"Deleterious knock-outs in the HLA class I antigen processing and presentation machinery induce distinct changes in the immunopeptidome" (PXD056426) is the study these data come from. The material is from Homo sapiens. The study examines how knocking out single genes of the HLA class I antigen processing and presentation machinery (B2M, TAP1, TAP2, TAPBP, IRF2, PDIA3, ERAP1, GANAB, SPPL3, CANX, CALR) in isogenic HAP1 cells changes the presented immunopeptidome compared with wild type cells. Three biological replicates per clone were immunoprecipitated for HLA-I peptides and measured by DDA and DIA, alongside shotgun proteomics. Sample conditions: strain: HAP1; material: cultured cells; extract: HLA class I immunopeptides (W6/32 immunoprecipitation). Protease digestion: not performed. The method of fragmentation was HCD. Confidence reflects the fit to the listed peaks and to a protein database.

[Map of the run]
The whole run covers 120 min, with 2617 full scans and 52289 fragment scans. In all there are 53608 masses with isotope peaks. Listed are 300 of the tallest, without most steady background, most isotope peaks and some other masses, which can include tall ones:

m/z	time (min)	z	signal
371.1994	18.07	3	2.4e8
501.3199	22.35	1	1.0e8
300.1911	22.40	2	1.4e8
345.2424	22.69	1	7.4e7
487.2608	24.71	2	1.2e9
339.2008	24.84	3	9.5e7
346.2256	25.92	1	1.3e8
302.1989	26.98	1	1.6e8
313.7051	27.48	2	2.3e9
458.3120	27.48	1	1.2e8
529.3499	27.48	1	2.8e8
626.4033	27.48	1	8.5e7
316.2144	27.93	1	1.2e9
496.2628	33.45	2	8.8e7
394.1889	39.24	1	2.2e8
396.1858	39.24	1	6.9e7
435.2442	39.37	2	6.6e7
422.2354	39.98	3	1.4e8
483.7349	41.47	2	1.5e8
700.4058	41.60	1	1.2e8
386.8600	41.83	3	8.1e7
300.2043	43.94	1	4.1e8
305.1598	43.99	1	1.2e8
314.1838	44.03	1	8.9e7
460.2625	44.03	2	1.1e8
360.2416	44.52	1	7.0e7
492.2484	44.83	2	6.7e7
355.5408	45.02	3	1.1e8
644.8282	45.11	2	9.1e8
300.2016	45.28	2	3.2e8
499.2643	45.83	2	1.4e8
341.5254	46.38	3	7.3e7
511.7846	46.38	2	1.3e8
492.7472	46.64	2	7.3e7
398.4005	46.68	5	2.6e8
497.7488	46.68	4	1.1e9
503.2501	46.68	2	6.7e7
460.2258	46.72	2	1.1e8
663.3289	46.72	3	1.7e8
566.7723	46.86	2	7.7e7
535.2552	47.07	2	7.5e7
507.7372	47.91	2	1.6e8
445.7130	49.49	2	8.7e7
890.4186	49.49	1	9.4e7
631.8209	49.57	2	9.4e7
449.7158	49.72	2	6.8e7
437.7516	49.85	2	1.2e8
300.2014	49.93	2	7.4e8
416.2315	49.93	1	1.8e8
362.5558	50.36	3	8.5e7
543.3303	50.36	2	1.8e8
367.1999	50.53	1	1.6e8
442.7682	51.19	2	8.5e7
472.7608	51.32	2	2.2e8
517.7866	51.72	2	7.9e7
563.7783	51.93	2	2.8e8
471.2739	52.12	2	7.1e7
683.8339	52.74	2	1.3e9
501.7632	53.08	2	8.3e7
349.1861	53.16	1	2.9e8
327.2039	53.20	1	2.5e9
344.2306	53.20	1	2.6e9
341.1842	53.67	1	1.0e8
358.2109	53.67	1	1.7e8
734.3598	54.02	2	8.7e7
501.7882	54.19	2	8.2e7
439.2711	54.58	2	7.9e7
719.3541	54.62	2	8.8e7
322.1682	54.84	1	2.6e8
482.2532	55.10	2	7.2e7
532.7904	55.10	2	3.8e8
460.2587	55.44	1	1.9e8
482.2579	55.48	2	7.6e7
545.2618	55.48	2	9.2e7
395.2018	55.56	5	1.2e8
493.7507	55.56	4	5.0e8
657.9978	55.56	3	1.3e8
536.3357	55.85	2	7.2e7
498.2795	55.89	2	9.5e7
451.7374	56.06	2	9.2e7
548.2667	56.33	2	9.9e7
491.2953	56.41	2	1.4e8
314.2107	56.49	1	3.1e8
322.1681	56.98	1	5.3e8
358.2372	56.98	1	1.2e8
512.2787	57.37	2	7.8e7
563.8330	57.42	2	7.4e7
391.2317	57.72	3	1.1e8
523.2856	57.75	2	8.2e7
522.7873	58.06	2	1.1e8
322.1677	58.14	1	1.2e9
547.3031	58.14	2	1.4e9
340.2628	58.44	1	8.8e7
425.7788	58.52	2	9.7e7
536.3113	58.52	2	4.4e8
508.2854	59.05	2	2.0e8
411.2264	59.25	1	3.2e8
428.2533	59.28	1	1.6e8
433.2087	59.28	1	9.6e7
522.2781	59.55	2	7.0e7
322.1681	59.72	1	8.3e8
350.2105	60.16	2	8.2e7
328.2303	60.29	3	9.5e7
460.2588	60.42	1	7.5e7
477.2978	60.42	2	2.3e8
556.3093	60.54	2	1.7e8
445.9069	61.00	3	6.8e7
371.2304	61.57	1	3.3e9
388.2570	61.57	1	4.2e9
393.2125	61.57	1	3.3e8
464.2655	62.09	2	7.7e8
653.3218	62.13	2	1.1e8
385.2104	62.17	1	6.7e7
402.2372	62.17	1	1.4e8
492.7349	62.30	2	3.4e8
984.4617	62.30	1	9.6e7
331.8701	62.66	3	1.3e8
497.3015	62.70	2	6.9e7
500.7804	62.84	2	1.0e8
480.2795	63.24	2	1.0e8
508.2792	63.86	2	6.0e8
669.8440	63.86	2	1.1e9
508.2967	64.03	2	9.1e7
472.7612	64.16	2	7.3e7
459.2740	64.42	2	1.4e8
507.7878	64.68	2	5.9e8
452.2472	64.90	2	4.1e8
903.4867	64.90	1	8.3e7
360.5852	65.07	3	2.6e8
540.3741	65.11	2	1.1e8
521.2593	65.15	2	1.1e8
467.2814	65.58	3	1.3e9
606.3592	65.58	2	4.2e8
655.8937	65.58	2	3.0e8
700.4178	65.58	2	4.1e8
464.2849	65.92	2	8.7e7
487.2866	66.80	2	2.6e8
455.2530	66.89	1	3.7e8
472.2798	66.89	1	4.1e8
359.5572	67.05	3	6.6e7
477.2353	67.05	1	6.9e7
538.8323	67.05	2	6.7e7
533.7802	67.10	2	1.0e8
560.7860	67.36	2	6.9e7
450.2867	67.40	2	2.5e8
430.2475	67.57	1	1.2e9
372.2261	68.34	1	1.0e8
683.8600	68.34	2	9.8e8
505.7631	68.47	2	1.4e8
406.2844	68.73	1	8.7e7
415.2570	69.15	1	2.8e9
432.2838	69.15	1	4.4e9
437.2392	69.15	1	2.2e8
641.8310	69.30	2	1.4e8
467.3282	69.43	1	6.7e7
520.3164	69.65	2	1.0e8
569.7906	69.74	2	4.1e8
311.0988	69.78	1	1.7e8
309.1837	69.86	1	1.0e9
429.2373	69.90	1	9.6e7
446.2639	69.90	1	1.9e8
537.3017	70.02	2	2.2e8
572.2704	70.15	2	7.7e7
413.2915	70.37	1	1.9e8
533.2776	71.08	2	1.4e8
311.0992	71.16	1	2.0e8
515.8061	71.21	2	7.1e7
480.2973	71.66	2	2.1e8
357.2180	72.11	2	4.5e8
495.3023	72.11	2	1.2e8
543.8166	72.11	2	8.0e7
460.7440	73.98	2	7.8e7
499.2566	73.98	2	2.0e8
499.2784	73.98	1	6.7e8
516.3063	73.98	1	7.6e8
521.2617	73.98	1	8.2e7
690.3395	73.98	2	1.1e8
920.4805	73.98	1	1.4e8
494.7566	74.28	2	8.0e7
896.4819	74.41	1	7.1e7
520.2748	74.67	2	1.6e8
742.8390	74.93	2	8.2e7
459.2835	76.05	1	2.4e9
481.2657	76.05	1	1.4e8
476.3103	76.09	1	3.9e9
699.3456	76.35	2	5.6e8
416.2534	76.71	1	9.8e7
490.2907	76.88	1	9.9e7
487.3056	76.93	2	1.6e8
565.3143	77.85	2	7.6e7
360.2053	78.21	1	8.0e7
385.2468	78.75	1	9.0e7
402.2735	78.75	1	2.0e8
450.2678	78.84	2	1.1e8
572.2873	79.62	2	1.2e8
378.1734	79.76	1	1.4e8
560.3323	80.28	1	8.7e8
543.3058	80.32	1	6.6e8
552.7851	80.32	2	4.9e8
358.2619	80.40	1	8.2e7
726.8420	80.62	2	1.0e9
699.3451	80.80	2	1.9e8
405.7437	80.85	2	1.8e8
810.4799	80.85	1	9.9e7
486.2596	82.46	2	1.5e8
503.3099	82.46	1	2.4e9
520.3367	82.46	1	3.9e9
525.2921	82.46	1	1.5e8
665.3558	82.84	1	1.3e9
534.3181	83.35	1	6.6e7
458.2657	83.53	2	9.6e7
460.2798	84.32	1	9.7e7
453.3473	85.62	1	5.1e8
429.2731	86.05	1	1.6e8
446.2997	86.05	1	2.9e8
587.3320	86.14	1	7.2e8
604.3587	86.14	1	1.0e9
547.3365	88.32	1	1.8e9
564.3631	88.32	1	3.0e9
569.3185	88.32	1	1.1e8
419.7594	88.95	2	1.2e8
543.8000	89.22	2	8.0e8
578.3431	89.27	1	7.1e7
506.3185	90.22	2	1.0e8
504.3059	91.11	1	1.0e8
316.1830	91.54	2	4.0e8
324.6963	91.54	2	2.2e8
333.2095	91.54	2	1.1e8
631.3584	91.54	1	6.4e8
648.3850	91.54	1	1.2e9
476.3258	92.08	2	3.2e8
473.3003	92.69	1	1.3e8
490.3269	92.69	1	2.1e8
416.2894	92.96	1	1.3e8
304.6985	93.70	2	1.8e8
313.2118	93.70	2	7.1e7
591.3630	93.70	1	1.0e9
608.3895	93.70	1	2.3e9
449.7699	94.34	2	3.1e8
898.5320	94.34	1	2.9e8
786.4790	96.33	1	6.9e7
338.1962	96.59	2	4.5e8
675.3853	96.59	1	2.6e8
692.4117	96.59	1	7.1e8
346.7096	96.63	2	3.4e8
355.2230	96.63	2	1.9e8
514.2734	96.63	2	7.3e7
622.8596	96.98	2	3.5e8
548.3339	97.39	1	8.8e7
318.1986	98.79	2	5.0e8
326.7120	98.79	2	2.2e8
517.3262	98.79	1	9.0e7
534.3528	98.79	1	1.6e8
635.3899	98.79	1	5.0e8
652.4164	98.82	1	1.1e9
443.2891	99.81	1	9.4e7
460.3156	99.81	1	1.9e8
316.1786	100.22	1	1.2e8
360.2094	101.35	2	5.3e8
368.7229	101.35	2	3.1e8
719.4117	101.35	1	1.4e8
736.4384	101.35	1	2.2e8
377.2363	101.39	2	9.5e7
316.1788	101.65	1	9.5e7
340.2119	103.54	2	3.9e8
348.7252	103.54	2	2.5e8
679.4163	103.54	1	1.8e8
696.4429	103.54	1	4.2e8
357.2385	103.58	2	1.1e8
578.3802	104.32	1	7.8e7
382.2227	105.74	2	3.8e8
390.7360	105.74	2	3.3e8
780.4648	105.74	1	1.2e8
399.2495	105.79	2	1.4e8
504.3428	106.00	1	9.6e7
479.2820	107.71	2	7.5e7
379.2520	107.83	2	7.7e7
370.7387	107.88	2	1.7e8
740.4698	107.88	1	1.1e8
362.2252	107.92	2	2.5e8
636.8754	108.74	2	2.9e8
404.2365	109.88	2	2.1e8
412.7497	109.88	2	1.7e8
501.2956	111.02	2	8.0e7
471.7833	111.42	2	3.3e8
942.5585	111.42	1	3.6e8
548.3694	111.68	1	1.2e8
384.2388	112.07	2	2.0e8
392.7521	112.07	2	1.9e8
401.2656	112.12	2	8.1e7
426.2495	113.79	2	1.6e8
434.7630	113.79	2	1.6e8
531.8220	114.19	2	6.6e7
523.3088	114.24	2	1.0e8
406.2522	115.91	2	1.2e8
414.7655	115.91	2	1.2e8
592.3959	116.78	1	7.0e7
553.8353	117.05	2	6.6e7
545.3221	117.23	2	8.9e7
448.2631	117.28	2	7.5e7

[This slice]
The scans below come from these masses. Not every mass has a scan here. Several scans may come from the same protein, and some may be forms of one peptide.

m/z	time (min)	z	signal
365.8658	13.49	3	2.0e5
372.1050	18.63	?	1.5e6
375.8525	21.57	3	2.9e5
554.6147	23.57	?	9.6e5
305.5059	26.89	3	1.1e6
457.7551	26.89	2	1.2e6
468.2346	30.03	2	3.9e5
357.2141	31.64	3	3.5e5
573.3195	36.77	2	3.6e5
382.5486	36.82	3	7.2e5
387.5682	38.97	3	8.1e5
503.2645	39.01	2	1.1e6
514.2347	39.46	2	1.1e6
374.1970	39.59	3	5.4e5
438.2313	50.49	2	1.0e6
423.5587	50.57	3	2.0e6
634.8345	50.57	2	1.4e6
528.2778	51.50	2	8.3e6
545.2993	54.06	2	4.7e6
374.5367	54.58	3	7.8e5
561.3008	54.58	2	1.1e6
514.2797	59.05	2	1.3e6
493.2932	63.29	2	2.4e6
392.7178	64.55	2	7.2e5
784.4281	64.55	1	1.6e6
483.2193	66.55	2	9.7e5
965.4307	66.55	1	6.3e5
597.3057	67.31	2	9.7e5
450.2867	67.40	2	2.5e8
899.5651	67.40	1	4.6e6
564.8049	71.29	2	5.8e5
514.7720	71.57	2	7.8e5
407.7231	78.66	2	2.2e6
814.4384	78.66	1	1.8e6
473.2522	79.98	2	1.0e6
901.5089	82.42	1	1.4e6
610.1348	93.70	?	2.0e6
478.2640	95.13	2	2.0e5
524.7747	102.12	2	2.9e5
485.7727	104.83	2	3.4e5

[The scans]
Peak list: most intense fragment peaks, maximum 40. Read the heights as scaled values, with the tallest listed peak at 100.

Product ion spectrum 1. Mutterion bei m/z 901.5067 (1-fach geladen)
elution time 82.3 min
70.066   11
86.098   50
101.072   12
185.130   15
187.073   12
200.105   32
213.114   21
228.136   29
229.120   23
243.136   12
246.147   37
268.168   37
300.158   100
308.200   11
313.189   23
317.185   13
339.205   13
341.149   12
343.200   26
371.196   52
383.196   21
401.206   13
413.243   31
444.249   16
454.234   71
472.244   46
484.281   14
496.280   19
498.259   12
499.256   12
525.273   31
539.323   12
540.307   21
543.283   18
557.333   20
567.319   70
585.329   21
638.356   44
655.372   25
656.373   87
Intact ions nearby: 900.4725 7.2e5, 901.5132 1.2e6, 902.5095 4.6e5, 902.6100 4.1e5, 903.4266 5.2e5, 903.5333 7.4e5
Putative peptide: TAEVALANL (prob. 0.50); alternatively ATIGELAQV (prob. 0.20)
Another sequence also explains some of the peaks.
Matched peaks (first sequence): 86.098 (immonium L/I), 185.130 (internal-AL), 228.136 (y2-H2O), 229.120 (internal-EV), 246.147 (y2), 300.158 (internal-AEV), 317.185 (y3), 371.196 (internal-AEVA), 383.196 (b4-H2O), 401.206 (b4), 413.243 (y4-NH3), 444.249 (a5), 454.234 (b5-H2O), 472.244 (b5), 484.281 (y5-NH3), 557.333 (a6), 567.319 (b6-H2O), 585.329 (b6), 638.356 (b7-H2O), 656.373 (b7)

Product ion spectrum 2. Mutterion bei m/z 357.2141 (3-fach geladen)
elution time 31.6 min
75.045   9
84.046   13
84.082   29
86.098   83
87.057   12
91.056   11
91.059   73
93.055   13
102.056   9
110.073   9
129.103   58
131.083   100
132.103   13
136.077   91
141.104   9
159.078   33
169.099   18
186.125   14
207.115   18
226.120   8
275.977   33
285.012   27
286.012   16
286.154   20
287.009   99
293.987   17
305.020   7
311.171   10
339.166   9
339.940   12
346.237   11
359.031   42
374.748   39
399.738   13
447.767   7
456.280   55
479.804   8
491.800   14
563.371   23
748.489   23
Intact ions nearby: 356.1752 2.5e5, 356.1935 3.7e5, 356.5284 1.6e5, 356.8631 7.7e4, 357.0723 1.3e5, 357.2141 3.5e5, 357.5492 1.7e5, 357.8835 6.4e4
Putative peptide: SAYGKFRKL (prob. 0.99)
Matched peaks: 84.082 (immonium K-NH3), 86.098 (immonium L/I), 131.083 (a2), 132.103 (y1), 136.077 (immonium Y), 159.078 (b2), 186.125 (internal-GK), 346.237 (y5++), 374.748 (y6++), 447.767 (y7-NH3++), 456.280 (y7++), 491.800 (y8++), 563.371 (y4), 748.489 (y6)

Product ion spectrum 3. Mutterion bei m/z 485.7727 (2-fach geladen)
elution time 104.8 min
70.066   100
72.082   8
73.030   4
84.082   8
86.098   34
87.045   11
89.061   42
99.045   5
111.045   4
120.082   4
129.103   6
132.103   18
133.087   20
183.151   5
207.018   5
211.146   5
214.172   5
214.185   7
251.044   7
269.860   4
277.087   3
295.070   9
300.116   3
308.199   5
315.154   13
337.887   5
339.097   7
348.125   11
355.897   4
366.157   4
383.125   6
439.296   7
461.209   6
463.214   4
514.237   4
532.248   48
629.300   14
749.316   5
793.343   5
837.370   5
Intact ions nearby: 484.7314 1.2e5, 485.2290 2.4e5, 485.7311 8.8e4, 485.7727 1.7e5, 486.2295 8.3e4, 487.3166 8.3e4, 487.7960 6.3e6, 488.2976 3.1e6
Putative peptide: M(ox)EAIAPPLL (prob. 0.99)
Matched peaks: 70.066 (immonium P), 86.098 (immonium L/I), 132.103 (y1), 183.151 (internal-PL-CO), 211.146 (internal-PL), 277.087 (b2), 308.199 (internal-PPL), 348.125 (b3), 439.296 (y4), 461.209 (b4), 514.237 (b5-H2O), 532.248 (b5), 629.300 (b6)

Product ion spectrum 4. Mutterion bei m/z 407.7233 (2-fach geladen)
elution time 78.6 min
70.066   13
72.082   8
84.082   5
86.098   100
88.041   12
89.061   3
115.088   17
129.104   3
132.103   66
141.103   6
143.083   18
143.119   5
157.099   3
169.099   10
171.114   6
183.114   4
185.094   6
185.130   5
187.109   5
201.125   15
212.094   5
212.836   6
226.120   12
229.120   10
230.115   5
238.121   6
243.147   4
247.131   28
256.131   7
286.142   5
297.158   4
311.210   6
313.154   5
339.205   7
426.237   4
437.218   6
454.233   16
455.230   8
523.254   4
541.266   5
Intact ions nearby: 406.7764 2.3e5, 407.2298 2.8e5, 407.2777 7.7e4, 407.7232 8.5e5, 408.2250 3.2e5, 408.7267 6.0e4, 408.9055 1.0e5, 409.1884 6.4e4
Putative peptide: AASPAGLDL (prob. 0.99)
Matched peaks: 70.066 (immonium P), 86.098 (immonium L/I), 88.041 (immonium D), 115.088 (a2), 132.103 (y1), 141.103 (internal-PA-CO), 143.083 (b2), 143.119 (internal-GL-CO), 157.099 (internal-SP-CO), 169.099 (internal-PA), 171.114 (internal-GL), 185.094 (internal-SP), 226.120 (internal-PAG), 229.120 (y2-H2O), 230.115 (b3), 238.121 (internal-ASP-H2O), 247.131 (y2), 256.131 (internal-ASP), 286.142 (internal-GLD), 313.154 (internal-SPAG), 339.205 (internal-PAGL), 437.218 (b6-H2O), 454.233 (internal-PAGLD), 455.230 (b6)

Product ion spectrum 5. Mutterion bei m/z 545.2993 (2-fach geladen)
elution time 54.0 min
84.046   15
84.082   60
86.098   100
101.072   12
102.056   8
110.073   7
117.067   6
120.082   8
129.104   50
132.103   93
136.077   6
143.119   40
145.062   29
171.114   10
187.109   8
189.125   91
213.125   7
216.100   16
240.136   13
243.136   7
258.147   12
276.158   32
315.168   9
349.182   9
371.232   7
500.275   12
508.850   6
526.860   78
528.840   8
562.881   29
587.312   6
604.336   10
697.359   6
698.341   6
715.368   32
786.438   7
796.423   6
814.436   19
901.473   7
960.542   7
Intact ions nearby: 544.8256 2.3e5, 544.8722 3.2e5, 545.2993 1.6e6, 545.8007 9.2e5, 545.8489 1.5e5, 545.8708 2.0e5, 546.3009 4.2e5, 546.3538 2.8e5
Putative peptide: KELESQVSGL (prob. 0.99)
Matched peaks: 84.046 (immonium E-H2O), 84.082 (immonium K-NH3), 86.098 (immonium L/I), 101.072 (immonium Q), 102.056 (immonium E), 117.067 (internal-SG-CO), 132.103 (y1), 145.062 (internal-SG), 171.114 (y2-H2O), 187.109 (internal-VS), 189.125 (y2), 216.100 (internal-SQ), 240.136 (b2-H2O), 243.136 (internal-EL), 258.147 (b2), 276.158 (y3), 315.168 (internal-SQV), 349.182 (b6-H2O++), 371.232 (b3), 500.275 (b4), 587.312 (b5), 697.359 (b6-H2O), 698.341 (b6-NH3), 715.368 (b6), 786.438 (a7), 796.423 (b7-H2O), 814.436 (b7), 901.473 (b8)

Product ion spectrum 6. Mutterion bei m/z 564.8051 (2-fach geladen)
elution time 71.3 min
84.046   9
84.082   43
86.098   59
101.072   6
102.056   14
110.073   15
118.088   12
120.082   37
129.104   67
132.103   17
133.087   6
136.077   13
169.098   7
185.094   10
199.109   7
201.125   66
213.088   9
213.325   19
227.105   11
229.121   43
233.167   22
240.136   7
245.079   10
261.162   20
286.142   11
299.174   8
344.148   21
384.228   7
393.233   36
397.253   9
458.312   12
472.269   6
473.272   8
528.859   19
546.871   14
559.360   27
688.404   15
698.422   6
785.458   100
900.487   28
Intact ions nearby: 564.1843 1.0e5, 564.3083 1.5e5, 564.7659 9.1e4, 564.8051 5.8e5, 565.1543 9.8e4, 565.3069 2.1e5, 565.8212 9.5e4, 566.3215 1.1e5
Putative peptide: VEDPETGLRL (prob. 0.99)
Matched peaks: 84.046 (immonium E-H2O), 86.098 (immonium L/I), 102.056 (immonium E), 132.103 (y1), 185.094 (internal-DP-CO), 199.109 (internal-PE-CO), 201.125 (a2), 213.088 (internal-DP), 227.105 (internal-PE), 229.121 (b2), 245.079 (internal-ED), 344.148 (b3), 384.228 (y7-H2O++), 393.233 (y7++), 458.312 (y4), 559.360 (y5), 688.404 (y6), 785.458 (y7), 900.487 (y8)

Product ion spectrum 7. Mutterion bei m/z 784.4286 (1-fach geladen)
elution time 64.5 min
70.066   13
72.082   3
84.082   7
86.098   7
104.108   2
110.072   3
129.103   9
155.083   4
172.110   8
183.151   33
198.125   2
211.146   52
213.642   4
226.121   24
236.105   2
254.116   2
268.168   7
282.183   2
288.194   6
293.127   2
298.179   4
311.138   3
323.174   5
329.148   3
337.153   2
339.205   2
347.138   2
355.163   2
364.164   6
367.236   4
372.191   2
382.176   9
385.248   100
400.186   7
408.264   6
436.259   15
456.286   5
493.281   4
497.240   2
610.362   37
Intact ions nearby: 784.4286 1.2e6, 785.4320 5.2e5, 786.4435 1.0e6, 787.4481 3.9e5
Putative peptide: SSPGAPIGV (prob. 0.99)
Matched peaks: 70.066 (immonium P), 72.082 (immonium V), 86.098 (immonium L/I), 155.083 (internal-PG), 183.151 (internal-PI-CO), 211.146 (internal-PI), 226.121 (internal-PGA), 268.168 (internal-PIG), 282.183 (internal-API), 288.194 (y3), 311.138 (b4-H2O), 323.174 (internal-PGAP), 329.148 (b4), 339.205 (internal-GAPI), 367.236 (y4-H2O), 372.191 (a5), 382.176 (b5-H2O), 385.248 (y4), 400.186 (b5), 436.259 (internal-PGAPI), 456.286 (y5), 493.281 (internal-PGAPIG), 497.240 (b6), 610.362 (y7)

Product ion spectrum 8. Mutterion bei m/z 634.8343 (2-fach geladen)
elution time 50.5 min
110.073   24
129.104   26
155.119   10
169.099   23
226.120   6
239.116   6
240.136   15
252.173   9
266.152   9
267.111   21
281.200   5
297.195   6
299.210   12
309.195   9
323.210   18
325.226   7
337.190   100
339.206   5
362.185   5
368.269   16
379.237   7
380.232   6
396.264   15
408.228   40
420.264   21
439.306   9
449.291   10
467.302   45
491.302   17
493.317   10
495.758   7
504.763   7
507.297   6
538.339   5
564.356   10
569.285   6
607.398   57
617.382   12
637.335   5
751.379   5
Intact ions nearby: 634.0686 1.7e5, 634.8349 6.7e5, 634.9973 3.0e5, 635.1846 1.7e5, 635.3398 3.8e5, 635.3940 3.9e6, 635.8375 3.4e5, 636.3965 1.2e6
Putative peptide: HELSGLNKEEL (prob. 0.90)
Matched peaks: 110.073 (immonium H), 239.116 (a2), 267.111 (b2), 362.185 (b3-H2O), 495.758 (b9-H2O++), 504.763 (b9++), 569.285 (b10++), 637.335 (b6), 751.379 (b7)

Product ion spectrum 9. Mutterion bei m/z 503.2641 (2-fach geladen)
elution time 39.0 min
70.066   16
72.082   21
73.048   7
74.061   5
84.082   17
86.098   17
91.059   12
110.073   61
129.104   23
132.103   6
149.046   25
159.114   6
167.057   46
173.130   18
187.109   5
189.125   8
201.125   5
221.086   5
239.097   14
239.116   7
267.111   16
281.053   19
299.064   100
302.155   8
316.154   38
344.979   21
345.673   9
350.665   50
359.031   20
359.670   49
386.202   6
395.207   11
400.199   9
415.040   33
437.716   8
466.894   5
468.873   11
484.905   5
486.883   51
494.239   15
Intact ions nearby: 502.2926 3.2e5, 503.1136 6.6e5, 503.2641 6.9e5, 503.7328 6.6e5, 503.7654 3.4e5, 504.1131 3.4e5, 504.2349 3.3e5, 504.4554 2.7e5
Putative peptide: HEAGVHSVGL (prob. 0.99)
Matched peaks: 72.082 (immonium V), 86.098 (immonium L/I), 110.073 (immonium H), 132.103 (y1), 189.125 (y2), 239.116 (a2), 267.111 (b2), 316.154 (b6++), 350.665 (b7-H2O++), 359.670 (b7++), 400.199 (b8-H2O++), 437.716 (b9++), 494.239 (b5)

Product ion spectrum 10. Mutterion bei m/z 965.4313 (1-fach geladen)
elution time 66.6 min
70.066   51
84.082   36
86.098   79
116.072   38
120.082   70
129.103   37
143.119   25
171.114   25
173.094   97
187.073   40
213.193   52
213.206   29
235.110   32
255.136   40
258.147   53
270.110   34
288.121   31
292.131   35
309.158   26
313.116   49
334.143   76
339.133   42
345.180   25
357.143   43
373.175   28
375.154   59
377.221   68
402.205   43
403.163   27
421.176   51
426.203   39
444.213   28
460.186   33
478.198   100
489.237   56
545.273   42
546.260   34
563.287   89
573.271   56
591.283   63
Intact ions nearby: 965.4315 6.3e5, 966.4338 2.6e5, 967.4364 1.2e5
Putative peptide: GEFSGISDGP (prob. 0.99)
Matched peaks: 70.066 (immonium P), 86.098 (immonium L/I), 116.072 (y1), 120.082 (immonium F), 143.119 (internal-GI-CO), 171.114 (internal-GI), 173.094 (y2), 187.073 (b2), 235.110 (internal-FS), 258.147 (internal-SGI), 270.110 (y3-H2O), 288.121 (y3), 292.131 (internal-FSG), 334.143 (b3), 345.180 (internal-SGIS), 357.143 (y4-H2O), 373.175 (internal-GISD), 375.154 (y4), 421.176 (b4), 460.186 (b5-H2O), 478.198 (b5), 563.287 (a6), 573.271 (b6-H2O), 591.283 (b6)

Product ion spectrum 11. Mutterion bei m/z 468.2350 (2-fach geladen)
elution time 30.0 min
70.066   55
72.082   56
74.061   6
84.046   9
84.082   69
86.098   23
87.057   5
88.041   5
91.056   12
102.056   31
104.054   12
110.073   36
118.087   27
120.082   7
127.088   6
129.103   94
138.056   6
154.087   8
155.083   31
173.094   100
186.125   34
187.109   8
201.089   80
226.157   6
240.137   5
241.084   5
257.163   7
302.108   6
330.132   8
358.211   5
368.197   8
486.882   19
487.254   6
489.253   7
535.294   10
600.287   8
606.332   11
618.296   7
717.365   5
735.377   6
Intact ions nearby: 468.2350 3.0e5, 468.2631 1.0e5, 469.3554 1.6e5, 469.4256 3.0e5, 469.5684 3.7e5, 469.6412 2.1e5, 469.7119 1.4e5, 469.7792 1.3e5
Putative peptide: AEEAGKTMV (prob. 0.99)
Matched peaks: 72.082 (immonium V), 74.061 (immonium T), 84.046 (immonium E-H2O), 84.082 (immonium K-NH3), 102.056 (immonium E), 104.054 (immonium M), 118.087 (y1), 173.094 (a2), 201.089 (b2), 257.163 (internal-AGK), 330.132 (b3), 358.211 (internal-AGKT), 368.197 (y7++), 535.294 (y5), 606.332 (y6), 717.365 (y7-H2O), 735.377 (y7)

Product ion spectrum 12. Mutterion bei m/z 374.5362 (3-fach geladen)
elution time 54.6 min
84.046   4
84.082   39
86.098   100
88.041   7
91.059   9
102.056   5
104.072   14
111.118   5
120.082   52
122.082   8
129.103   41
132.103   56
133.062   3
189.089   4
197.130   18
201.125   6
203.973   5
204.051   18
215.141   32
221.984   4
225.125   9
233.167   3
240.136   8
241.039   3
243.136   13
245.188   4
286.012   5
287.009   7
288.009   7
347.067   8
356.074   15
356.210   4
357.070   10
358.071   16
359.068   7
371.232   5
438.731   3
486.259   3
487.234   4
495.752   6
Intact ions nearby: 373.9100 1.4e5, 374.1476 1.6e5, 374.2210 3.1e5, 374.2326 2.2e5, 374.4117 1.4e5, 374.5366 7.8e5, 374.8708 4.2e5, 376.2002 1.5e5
Putative peptide: KELDKFDNL (prob. 0.99)
Matched peaks: 84.046 (immonium E-H2O), 84.082 (immonium K-NH3), 86.098 (immonium L/I), 88.041 (immonium D), 102.056 (immonium E), 120.082 (immonium F), 132.103 (y1), 215.141 (internal-EL-CO), 225.125 (internal-EL-H2O), 240.136 (b2-H2O), 243.136 (internal-EL), 371.232 (b3), 438.731 (b7++), 486.259 (b4), 487.234 (b8-NH3++), 495.752 (b8++)

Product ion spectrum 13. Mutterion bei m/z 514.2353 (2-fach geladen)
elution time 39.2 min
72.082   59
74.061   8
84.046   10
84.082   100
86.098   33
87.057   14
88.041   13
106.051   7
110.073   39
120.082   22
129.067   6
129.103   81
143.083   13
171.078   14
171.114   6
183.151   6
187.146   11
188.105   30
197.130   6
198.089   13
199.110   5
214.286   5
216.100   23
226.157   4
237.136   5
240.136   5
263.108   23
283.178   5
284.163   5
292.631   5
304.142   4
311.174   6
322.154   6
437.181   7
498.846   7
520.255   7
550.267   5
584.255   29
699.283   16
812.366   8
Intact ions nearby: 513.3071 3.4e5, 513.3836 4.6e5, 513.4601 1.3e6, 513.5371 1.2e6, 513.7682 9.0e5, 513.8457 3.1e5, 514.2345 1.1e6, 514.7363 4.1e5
Putative peptide: no confident match

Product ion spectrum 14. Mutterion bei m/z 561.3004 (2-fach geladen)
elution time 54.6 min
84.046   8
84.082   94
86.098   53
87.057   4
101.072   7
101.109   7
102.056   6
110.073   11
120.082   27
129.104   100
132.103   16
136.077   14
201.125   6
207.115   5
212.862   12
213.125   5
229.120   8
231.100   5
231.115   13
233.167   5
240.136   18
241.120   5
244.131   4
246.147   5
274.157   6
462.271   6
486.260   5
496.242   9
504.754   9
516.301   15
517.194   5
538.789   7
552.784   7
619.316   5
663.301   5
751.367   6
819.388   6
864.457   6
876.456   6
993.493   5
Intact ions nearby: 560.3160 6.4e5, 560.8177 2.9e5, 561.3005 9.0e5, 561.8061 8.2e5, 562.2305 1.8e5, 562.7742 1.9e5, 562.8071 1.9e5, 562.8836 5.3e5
Putative peptide: KELDKFDNL (prob. 0.99)
Matched peaks: 84.046 (immonium E-H2O), 84.082 (immonium K-NH3), 86.098 (immonium L/I), 87.057 (immonium N), 101.109 (a1), 102.056 (immonium E), 120.082 (immonium F), 132.103 (y1), 229.120 (y2-NH3), 240.136 (b2-H2O), 241.120 (b2-NH3), 246.147 (y2), 486.260 (b4), 552.784 (precursor-NH3++), 619.316 (y5-NH3), 751.367 (y6), 864.457 (y7), 876.456 (b7), 993.493 (y8)

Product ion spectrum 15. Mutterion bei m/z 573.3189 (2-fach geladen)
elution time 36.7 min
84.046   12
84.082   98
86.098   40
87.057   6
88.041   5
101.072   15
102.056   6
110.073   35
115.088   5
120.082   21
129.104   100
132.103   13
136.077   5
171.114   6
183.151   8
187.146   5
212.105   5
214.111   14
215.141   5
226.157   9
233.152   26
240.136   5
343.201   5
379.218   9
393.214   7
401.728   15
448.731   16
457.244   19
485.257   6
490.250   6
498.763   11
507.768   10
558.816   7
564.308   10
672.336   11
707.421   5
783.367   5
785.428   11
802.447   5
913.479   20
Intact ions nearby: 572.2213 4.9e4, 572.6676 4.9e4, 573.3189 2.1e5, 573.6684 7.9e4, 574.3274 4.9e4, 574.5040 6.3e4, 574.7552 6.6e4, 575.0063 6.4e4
Putative peptide: KEREEIQTL (prob. 0.99)
Matched peaks: 84.046 (immonium E-H2O), 84.082 (immonium K-NH3), 86.098 (immonium L/I), 101.072 (immonium Q), 102.056 (immonium E), 132.103 (y1), 215.141 (y2-H2O), 233.152 (y2), 240.136 (b2-H2O), 343.201 (y3-H2O), 393.214 (b6++), 448.731 (b7-NH3++), 457.244 (b7++), 498.763 (b8-H2O++), 507.768 (b8++), 564.308 (precursor-H2O++), 672.336 (b5), 785.428 (b6), 913.479 (b7)

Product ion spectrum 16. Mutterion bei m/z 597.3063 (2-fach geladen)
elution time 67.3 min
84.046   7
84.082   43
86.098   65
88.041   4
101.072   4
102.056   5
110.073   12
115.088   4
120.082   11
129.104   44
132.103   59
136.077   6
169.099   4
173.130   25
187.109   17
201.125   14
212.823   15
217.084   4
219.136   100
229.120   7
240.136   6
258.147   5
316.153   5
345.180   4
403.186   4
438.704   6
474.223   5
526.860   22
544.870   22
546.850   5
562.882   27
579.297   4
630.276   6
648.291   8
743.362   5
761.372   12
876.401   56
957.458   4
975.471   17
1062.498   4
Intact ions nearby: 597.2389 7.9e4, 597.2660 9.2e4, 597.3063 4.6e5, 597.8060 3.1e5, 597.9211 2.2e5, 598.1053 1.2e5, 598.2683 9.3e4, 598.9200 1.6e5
Putative peptide: KESESSLDVSL (prob. 0.99)
Matched peaks: 84.046 (immonium E-H2O), 84.082 (immonium K-NH3), 86.098 (immonium L/I), 88.041 (immonium D), 102.056 (immonium E), 132.103 (y1), 169.099 (internal-VS-H2O), 187.109 (internal-VS), 201.125 (y2-H2O), 217.084 (internal-ES), 219.136 (y2), 229.120 (internal-LD), 240.136 (b2-H2O), 258.147 (b2), 316.153 (internal-SLD), 345.180 (b3), 403.186 (internal-SSLD), 438.704 (b8++), 474.223 (b4), 630.276 (b6-H2O), 648.291 (b6), 743.362 (b7-H2O), 761.372 (b7), 876.401 (b8), 957.458 (b9-H2O), 975.471 (b9), 1062.498 (b10)

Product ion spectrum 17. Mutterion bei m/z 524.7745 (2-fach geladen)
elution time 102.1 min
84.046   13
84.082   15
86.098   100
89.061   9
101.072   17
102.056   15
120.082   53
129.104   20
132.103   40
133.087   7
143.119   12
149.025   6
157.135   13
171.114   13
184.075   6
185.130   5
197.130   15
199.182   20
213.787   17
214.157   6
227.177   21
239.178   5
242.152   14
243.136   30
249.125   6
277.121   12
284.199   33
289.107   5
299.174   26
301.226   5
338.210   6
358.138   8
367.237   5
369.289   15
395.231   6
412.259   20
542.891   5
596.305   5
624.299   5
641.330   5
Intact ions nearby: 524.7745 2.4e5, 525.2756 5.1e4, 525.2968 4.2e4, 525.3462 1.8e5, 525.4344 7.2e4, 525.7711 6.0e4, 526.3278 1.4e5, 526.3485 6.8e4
Putative peptide: ALNDQVFEI (prob. 0.80)
Matched peaks: 84.046 (immonium E-H2O), 86.098 (immonium L/I), 101.072 (immonium Q), 102.056 (immonium E), 120.082 (immonium F), 132.103 (y1), 157.135 (a2), 185.130 (b2), 243.136 (y2-H2O), 249.125 (internal-FE-CO), 277.121 (internal-FE), 299.174 (b3), 358.138 (internal-NDQ), 624.299 (b6-NH3), 641.330 (b6)

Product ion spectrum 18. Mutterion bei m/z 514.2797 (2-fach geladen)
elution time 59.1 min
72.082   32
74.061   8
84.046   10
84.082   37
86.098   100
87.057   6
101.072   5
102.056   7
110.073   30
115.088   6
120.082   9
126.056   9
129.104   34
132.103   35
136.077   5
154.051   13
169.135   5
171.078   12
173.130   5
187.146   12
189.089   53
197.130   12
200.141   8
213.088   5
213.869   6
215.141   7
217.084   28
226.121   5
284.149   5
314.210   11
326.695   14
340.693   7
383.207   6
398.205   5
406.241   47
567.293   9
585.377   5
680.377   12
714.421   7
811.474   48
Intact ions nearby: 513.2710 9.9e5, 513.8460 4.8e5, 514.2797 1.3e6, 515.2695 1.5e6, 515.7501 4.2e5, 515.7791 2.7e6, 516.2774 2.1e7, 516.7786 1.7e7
Putative peptide: SEPERPSIL (prob. 0.99)
Matched peaks: 84.046 (immonium E-H2O), 86.098 (immonium L/I), 102.056 (immonium E), 132.103 (y1), 189.089 (a2), 217.084 (b2), 314.210 (y3-H2O), 383.207 (internal-PER), 406.241 (y7++), 567.293 (internal-PERPS), 585.377 (y5), 680.377 (internal-PERPSI), 714.421 (y6), 811.474 (y7)

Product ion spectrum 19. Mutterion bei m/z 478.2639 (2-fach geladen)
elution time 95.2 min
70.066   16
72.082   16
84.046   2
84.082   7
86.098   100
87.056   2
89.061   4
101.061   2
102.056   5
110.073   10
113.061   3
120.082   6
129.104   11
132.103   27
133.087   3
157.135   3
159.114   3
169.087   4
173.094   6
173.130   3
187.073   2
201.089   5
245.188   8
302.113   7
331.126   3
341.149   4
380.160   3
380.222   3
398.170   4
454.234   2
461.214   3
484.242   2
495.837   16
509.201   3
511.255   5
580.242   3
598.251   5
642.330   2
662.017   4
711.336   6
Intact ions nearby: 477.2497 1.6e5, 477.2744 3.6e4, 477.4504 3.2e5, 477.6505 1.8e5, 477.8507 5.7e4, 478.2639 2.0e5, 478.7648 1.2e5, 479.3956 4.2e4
Putative peptide: ADPEGAGLLL (prob. 0.65); alternatively AEQPDGLIL (prob. 0.20)
Another sequence also explains some of the peaks.
Matched peaks (first sequence): 70.066 (immonium P), 84.046 (immonium E-H2O), 86.098 (immonium L/I), 102.056 (immonium E), 132.103 (y1), 187.073 (b2), 245.188 (y2), 580.242 (b7-H2O), 598.251 (b7), 711.336 (b8)

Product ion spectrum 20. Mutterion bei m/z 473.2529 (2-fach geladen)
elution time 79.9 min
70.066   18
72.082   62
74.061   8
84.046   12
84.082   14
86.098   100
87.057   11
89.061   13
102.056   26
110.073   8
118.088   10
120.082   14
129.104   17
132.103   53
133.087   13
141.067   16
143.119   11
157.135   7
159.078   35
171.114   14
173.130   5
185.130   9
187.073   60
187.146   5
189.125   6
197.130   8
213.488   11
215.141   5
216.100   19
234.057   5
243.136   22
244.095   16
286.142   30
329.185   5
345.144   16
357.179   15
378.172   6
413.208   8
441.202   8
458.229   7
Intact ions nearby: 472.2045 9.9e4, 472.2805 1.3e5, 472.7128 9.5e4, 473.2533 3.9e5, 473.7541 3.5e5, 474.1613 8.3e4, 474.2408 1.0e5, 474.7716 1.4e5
Putative peptide: AVDATIDQL (prob. 0.40); alternatively GEVALTNEL (prob. 0.35); alternatively LDQTLNEL (prob. 0.15)
Another sequence also explains some of the peaks.
Matched peaks (first sequence): 72.082 (immonium V), 74.061 (immonium T), 84.046 (immonium Q-NH3), 86.098 (immonium L/I), 132.103 (y1), 143.119 (a2), 159.078 (internal-DA-CO), 171.114 (b2), 187.073 (internal-DA), 187.146 (internal-TI-CO), 197.130 (internal-TI-H2O), 215.141 (internal-TI), 216.100 (internal-DQ-CO), 243.136 (y2-NH3), 244.095 (internal-DQ), 286.142 (b3), 329.185 (a4), 357.179 (b4), 458.229 (b5)

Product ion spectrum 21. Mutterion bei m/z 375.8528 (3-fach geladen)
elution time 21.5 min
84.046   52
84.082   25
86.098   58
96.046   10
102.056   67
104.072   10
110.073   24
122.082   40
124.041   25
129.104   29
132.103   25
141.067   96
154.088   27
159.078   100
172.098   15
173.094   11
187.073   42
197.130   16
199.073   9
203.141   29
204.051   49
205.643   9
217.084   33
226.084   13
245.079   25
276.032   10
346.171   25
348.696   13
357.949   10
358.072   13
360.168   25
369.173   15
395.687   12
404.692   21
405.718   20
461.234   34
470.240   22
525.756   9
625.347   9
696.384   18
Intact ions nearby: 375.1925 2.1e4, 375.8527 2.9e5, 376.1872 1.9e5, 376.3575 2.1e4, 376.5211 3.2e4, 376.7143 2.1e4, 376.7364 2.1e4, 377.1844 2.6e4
Putative peptide: GEENAERHAL (prob. 0.99)
Matched peaks: 84.046 (immonium E-H2O), 86.098 (immonium L/I), 102.056 (immonium E), 110.073 (immonium H), 132.103 (y1), 159.078 (a2), 187.073 (b2), 203.141 (y2), 348.696 (y6++), 405.718 (y7++), 461.234 (y8-H2O++), 470.240 (y8++), 525.756 (y9-H2O++), 625.347 (y5), 696.384 (y6)

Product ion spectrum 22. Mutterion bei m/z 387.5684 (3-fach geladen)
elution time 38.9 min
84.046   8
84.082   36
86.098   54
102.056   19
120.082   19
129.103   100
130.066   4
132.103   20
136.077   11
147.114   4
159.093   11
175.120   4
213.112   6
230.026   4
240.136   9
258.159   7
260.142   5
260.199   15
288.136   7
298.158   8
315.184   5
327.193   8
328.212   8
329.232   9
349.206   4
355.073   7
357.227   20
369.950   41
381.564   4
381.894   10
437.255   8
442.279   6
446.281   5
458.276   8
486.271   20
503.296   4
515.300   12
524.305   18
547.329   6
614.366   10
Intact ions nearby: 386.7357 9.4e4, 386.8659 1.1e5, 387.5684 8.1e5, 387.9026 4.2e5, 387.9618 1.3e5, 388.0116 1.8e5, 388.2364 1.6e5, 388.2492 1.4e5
Putative peptide: RTVEKTWKL (prob. 0.95)
Matched peaks: 84.046 (immonium E-H2O), 84.082 (immonium K-NH3), 86.098 (immonium L/I), 102.056 (immonium E), 132.103 (y1), 159.093 (immonium W), 258.159 (b2), 260.199 (y2), 329.232 (a3), 349.206 (b6-H2O++), 357.227 (b3), 381.564 (precursor-H2O+++), 381.894 (precursor-NH3+++), 446.281 (y3), 458.276 (a4), 486.271 (b4), 515.300 (b8++), 547.329 (y4), 614.366 (b5)

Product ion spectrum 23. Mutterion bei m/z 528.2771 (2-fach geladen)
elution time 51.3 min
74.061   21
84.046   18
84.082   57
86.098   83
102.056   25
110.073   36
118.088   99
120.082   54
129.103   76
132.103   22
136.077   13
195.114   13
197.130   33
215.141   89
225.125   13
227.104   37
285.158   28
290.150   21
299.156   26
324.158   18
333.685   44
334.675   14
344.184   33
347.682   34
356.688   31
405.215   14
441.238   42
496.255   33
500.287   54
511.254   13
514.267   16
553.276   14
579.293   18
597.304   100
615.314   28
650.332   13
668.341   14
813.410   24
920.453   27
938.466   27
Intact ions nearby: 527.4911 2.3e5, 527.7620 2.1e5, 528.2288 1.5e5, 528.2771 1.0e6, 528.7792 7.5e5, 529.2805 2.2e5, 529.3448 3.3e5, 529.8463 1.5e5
Putative peptide: TLEPDRPEV (prob. 0.98)
Matched peaks: 74.061 (a1), 84.046 (immonium E-H2O), 86.098 (immonium L/I), 102.056 (immonium E), 118.088 (y1), 197.130 (b2-H2O), 215.141 (b2), 227.104 (internal-EP), 299.156 (y5-H2O++), 344.184 (b3), 347.682 (b6-H2O++), 356.688 (b6++), 405.215 (b7++), 441.238 (b4), 500.287 (y4), 597.304 (y5-H2O), 615.314 (y5), 920.453 (b8-H2O), 938.466 (b8)

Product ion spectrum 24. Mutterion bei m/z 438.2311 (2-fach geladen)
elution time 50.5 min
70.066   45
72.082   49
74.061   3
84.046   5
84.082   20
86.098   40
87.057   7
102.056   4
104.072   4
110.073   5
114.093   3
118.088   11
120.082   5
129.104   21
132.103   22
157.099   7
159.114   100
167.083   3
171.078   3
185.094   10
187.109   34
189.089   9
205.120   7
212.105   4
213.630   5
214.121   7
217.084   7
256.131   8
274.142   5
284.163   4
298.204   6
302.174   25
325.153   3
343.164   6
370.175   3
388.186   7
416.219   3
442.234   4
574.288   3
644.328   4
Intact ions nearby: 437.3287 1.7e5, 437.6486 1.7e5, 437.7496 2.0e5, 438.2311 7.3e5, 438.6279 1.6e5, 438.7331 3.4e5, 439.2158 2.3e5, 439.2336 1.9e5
Putative peptide: SVSSVNPSV (prob. 0.99)
Matched peaks: 70.066 (immonium P), 72.082 (immonium V), 87.057 (immonium N), 118.088 (y1), 157.099 (internal-PS-CO), 159.114 (a2), 167.083 (internal-PS-H2O), 185.094 (internal-PS), 187.109 (b2), 205.120 (y2), 212.105 (internal-NP), 214.121 (internal-VN), 256.131 (b3-H2O), 274.142 (b3), 284.163 (y3-H2O), 302.174 (y3), 343.164 (b4-H2O), 388.186 (internal-SSVN), 416.219 (y4), 442.234 (b5-H2O), 574.288 (b6)

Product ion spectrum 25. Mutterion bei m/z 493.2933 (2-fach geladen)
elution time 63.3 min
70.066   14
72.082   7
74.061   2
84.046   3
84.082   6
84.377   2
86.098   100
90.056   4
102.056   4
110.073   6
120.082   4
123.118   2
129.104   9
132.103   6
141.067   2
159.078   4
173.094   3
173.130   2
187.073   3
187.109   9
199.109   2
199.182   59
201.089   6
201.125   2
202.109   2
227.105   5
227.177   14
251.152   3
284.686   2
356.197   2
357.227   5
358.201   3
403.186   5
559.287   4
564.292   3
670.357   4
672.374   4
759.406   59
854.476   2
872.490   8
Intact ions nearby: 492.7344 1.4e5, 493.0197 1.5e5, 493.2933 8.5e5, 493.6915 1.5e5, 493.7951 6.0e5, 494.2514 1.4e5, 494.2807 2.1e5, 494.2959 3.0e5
Putative peptide: LLSLRPSEA (prob. 0.99)
Matched peaks: 70.066 (immonium P), 84.046 (immonium E-H2O), 86.098 (immonium L/I), 90.056 (y1), 102.056 (immonium E), 173.130 (internal-LS-CO), 199.182 (a2), 201.089 (y2-H2O), 201.125 (internal-LS), 227.177 (b2), 357.227 (internal-SLR), 403.186 (y4), 559.287 (y5), 672.374 (y6), 759.406 (y7), 854.476 (y8-H2O), 872.490 (y8)

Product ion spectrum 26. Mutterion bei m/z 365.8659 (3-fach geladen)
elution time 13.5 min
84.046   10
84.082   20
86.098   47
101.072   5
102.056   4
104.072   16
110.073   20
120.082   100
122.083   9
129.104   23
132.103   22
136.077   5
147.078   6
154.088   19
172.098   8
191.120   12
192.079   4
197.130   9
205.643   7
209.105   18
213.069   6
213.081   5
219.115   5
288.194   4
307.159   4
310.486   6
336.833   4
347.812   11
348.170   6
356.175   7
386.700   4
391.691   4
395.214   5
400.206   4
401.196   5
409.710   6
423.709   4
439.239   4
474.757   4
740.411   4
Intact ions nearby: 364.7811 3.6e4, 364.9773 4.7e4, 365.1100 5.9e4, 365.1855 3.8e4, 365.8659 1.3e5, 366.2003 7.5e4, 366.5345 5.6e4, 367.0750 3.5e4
Putative peptide: FAHHKNQTL (prob. 0.95)
Matched peaks: 84.046 (immonium Q-NH3), 84.082 (immonium K-NH3), 86.098 (immonium L/I), 101.072 (immonium Q), 110.073 (immonium H), 120.082 (immonium F), 132.103 (y1), 191.120 (a2), 209.105 (internal-AH), 219.115 (b2), 356.175 (b3), 423.709 (b7-NH3++), 439.239 (y7++), 474.757 (y8++), 740.411 (y6)

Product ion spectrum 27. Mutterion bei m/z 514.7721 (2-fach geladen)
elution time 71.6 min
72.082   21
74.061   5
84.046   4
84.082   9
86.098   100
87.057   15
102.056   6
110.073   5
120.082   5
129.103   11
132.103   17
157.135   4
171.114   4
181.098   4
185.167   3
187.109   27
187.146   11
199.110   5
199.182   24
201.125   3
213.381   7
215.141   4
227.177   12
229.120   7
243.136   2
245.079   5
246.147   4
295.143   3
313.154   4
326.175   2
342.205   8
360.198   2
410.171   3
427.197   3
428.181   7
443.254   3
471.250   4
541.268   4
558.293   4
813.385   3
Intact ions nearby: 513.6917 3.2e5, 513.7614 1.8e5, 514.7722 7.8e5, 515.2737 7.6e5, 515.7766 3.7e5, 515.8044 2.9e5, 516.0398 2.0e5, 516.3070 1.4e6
Putative peptide: ILDEPTNNL (prob. 0.98)
Matched peaks: 74.061 (immonium T), 84.046 (immonium E-H2O), 86.098 (immonium L/I), 87.057 (immonium N), 102.056 (immonium E), 132.103 (y1), 171.114 (internal-PT-CO), 181.098 (internal-PT-H2O), 199.110 (internal-PT), 199.182 (a2), 227.177 (b2), 229.120 (y2-NH3), 245.079 (internal-DE), 246.147 (y2), 295.143 (internal-PTN-H2O), 313.154 (internal-PTN), 342.205 (b3), 427.197 (internal-PTNN), 443.254 (a4), 471.250 (b4), 541.268 (y5-NH3), 558.293 (y5)

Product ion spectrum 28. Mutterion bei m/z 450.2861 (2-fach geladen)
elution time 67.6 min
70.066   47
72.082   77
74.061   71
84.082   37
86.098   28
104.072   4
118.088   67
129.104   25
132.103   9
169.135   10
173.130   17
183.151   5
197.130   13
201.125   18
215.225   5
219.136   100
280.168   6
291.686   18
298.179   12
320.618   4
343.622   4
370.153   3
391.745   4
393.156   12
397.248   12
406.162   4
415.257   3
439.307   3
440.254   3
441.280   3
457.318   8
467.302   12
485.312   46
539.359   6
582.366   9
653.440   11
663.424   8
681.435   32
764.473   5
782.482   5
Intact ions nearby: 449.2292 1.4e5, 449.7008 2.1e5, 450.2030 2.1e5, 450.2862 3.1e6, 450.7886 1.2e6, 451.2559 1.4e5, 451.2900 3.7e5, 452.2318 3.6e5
Putative peptide: KLGSVPVTV (prob. 0.99)
Matched peaks: 70.066 (immonium P), 72.082 (immonium V), 74.061 (immonium T), 84.082 (immonium K-NH3), 86.098 (immonium L/I), 118.088 (y1), 169.135 (internal-VP-CO), 197.130 (internal-VP), 201.125 (y2-H2O), 219.136 (y2), 280.168 (internal-PVT-H2O), 291.686 (b6++), 298.179 (internal-PVT), 391.745 (b8++), 397.248 (y4-H2O), 415.257 (y4), 441.280 (precursor-H2O++), 457.318 (a5), 467.302 (b5-H2O), 485.312 (b5), 582.366 (b6), 653.440 (a7), 663.424 (b7-H2O), 681.435 (b7), 764.473 (b8-H2O), 782.482 (b8)

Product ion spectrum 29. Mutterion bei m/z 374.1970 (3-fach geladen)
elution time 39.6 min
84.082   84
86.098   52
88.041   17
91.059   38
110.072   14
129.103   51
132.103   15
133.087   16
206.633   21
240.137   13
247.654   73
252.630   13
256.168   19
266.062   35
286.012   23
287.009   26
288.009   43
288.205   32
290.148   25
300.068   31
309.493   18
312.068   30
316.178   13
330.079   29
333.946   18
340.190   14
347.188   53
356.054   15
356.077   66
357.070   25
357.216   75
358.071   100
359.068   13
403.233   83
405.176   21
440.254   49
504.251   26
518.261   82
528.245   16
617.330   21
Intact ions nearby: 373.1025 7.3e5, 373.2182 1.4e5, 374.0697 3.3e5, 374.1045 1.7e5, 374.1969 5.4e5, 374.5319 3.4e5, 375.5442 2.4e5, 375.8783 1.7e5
Putative peptide: KEVM(ox)VDDRL (prob. 0.99)
Matched peaks: 84.082 (immonium K-NH3), 86.098 (immonium L/I), 88.041 (immonium D), 132.103 (y1), 240.137 (b2-H2O), 252.630 (b4++), 288.205 (y2), 340.190 (b3-NH3), 357.216 (b3), 403.233 (y3), 440.254 (b4-CH4SO), 504.251 (b4), 518.261 (y4), 617.330 (y5)

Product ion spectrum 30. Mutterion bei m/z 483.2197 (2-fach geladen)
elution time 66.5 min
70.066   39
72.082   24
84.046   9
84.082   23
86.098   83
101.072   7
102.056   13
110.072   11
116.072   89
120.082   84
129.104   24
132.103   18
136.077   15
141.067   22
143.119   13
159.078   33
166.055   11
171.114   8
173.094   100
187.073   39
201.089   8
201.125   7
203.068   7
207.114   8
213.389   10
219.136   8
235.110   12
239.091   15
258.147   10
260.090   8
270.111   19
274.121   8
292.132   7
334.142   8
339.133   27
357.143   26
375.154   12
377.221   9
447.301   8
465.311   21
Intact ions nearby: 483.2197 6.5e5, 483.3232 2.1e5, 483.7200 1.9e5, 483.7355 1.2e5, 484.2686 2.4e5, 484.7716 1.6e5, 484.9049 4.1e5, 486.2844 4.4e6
Same neutral mass as scan 10, in a different charge state and at about the same time. Shared peaks include that scan's b2, b3, y1, y2 and y4.
Putative peptide: GEFSGISDGP (prob. 0.99)
Matched peaks: 70.066 (immonium P), 84.046 (immonium E-H2O), 86.098 (immonium L/I), 102.056 (immonium E), 116.072 (y1), 120.082 (immonium F), 143.119 (internal-GI-CO), 159.078 (a2), 171.114 (internal-GI), 173.094 (y2), 187.073 (b2), 201.125 (internal-IS), 203.068 (internal-SD), 207.114 (internal-FS-CO), 235.110 (internal-FS), 258.147 (internal-SGI), 260.090 (internal-SDG), 270.111 (y3-H2O), 274.121 (internal-FSG-H2O), 292.132 (internal-FSG), 334.142 (b3), 357.143 (y4-H2O), 375.154 (y4)

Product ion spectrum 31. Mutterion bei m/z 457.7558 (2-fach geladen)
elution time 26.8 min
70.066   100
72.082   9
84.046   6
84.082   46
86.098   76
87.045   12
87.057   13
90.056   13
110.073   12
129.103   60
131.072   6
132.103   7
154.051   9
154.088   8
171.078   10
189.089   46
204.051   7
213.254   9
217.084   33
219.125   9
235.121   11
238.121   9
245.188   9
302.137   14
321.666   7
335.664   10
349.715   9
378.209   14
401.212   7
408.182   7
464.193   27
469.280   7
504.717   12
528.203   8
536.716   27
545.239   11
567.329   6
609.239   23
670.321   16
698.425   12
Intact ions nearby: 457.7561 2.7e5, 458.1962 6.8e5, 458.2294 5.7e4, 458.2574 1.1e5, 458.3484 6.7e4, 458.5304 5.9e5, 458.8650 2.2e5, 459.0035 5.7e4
Putative peptide: SETKSHLL (prob. 0.99)
Matched peaks: 84.046 (immonium E-H2O), 84.082 (immonium K-NH3), 86.098 (immonium L/I), 110.073 (immonium H), 132.103 (y1), 189.089 (a2), 217.084 (b2), 245.188 (y2), 335.664 (b6++), 349.715 (y6++), 469.280 (y4), 670.321 (b6), 698.425 (y6)

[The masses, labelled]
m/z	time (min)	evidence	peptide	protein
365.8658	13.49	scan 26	FAHHKNQTL	ORC4
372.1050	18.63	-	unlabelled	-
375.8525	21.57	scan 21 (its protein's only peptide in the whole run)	GEENAERHAL	DPF1 (rests on one peptide)
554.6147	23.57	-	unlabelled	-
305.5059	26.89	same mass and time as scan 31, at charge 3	SETKSHLL	BPTF
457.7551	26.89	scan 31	SETKSHLL	BPTF
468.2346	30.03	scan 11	AEEAGKTMV	URB1
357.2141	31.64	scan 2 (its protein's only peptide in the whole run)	SAYGKFRKL	GTPBP6 (rests on one peptide)
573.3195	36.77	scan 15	KEREEIQTL	CPAP
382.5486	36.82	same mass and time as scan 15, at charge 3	KEREEIQTL	CPAP
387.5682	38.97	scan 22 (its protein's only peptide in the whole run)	RTVEKTWKL	CBLB (rests on one peptide)
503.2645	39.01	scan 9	HEAGVHSVGL	NUP88
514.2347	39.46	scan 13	unlabelled	-
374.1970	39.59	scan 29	KEVM(ox)VDDRL	RAB7A
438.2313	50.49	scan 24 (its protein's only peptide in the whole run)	SVSSVNPSV	GOLGA5 (rests on one peptide)
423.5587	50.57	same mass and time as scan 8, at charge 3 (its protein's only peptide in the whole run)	HELSGLNKEEL	ZC3HAV1 (rests on one peptide)
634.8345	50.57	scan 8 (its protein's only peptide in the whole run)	HELSGLNKEEL	ZC3HAV1 (rests on one peptide)
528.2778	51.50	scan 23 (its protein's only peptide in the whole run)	TLEPDRPEV	TTC13 (rests on one peptide)
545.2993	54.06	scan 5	KELESQVSGL	RRBP1
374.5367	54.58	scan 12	KELDKFDNL	PRRC2C
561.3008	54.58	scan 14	KELDKFDNL	PRRC2C
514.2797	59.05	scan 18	SEPERPSIL	PRRC2C
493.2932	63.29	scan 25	LLSLRPSEA	NPPC
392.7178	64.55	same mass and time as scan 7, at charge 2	SSPGAPIGV	TCAF1
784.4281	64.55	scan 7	SSPGAPIGV	TCAF1
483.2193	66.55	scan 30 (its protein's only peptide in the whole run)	GEFSGISDGP	PARN (rests on one peptide)
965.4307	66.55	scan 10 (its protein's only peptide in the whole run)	GEFSGISDGP	PARN (rests on one peptide)
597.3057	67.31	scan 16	KESESSLDVSL	CPAP
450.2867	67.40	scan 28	KLGSVPVTV	TCAF1
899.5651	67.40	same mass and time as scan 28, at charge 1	KLGSVPVTV	TCAF1
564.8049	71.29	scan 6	VEDPETGLRL	PLEC
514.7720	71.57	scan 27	ILDEPTNNL	ABCF1
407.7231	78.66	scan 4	AASPAGLDL	ZBTB7B
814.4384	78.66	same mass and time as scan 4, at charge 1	AASPAGLDL	ZBTB7B
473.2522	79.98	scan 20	AVDATIDQL (only a guess)	-
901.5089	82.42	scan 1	TAEVALANL (only a guess)	-
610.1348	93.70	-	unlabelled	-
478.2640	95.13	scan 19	ADPEGAGLLL (uncertain)	-
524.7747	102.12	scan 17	ALNDQVFEI (uncertain)	MTOR, if the peptide is right
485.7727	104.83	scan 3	M(ox)EAIAPPLL	FASN

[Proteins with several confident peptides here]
- Scans 7 and 28: 2 peptides of TRPM8 channel-associated factor 1 (TCAF1, Q9Y4C2). These scans cover residues 86-94 and 623-631 of its 921 residues.
- Scans 12, 14 and 18: 2 peptides of Protein PRRC2C (PRRC2C, Q9Y520). These scans cover residues 289-297 and 303-311 of its 2896 residues.
- Scans 15 and 16: 2 peptides of Centrosomal P4.1-associated protein (CPAP, Q9HC77). These scans cover residues 547-557 and 991-999 of its 1338 residues.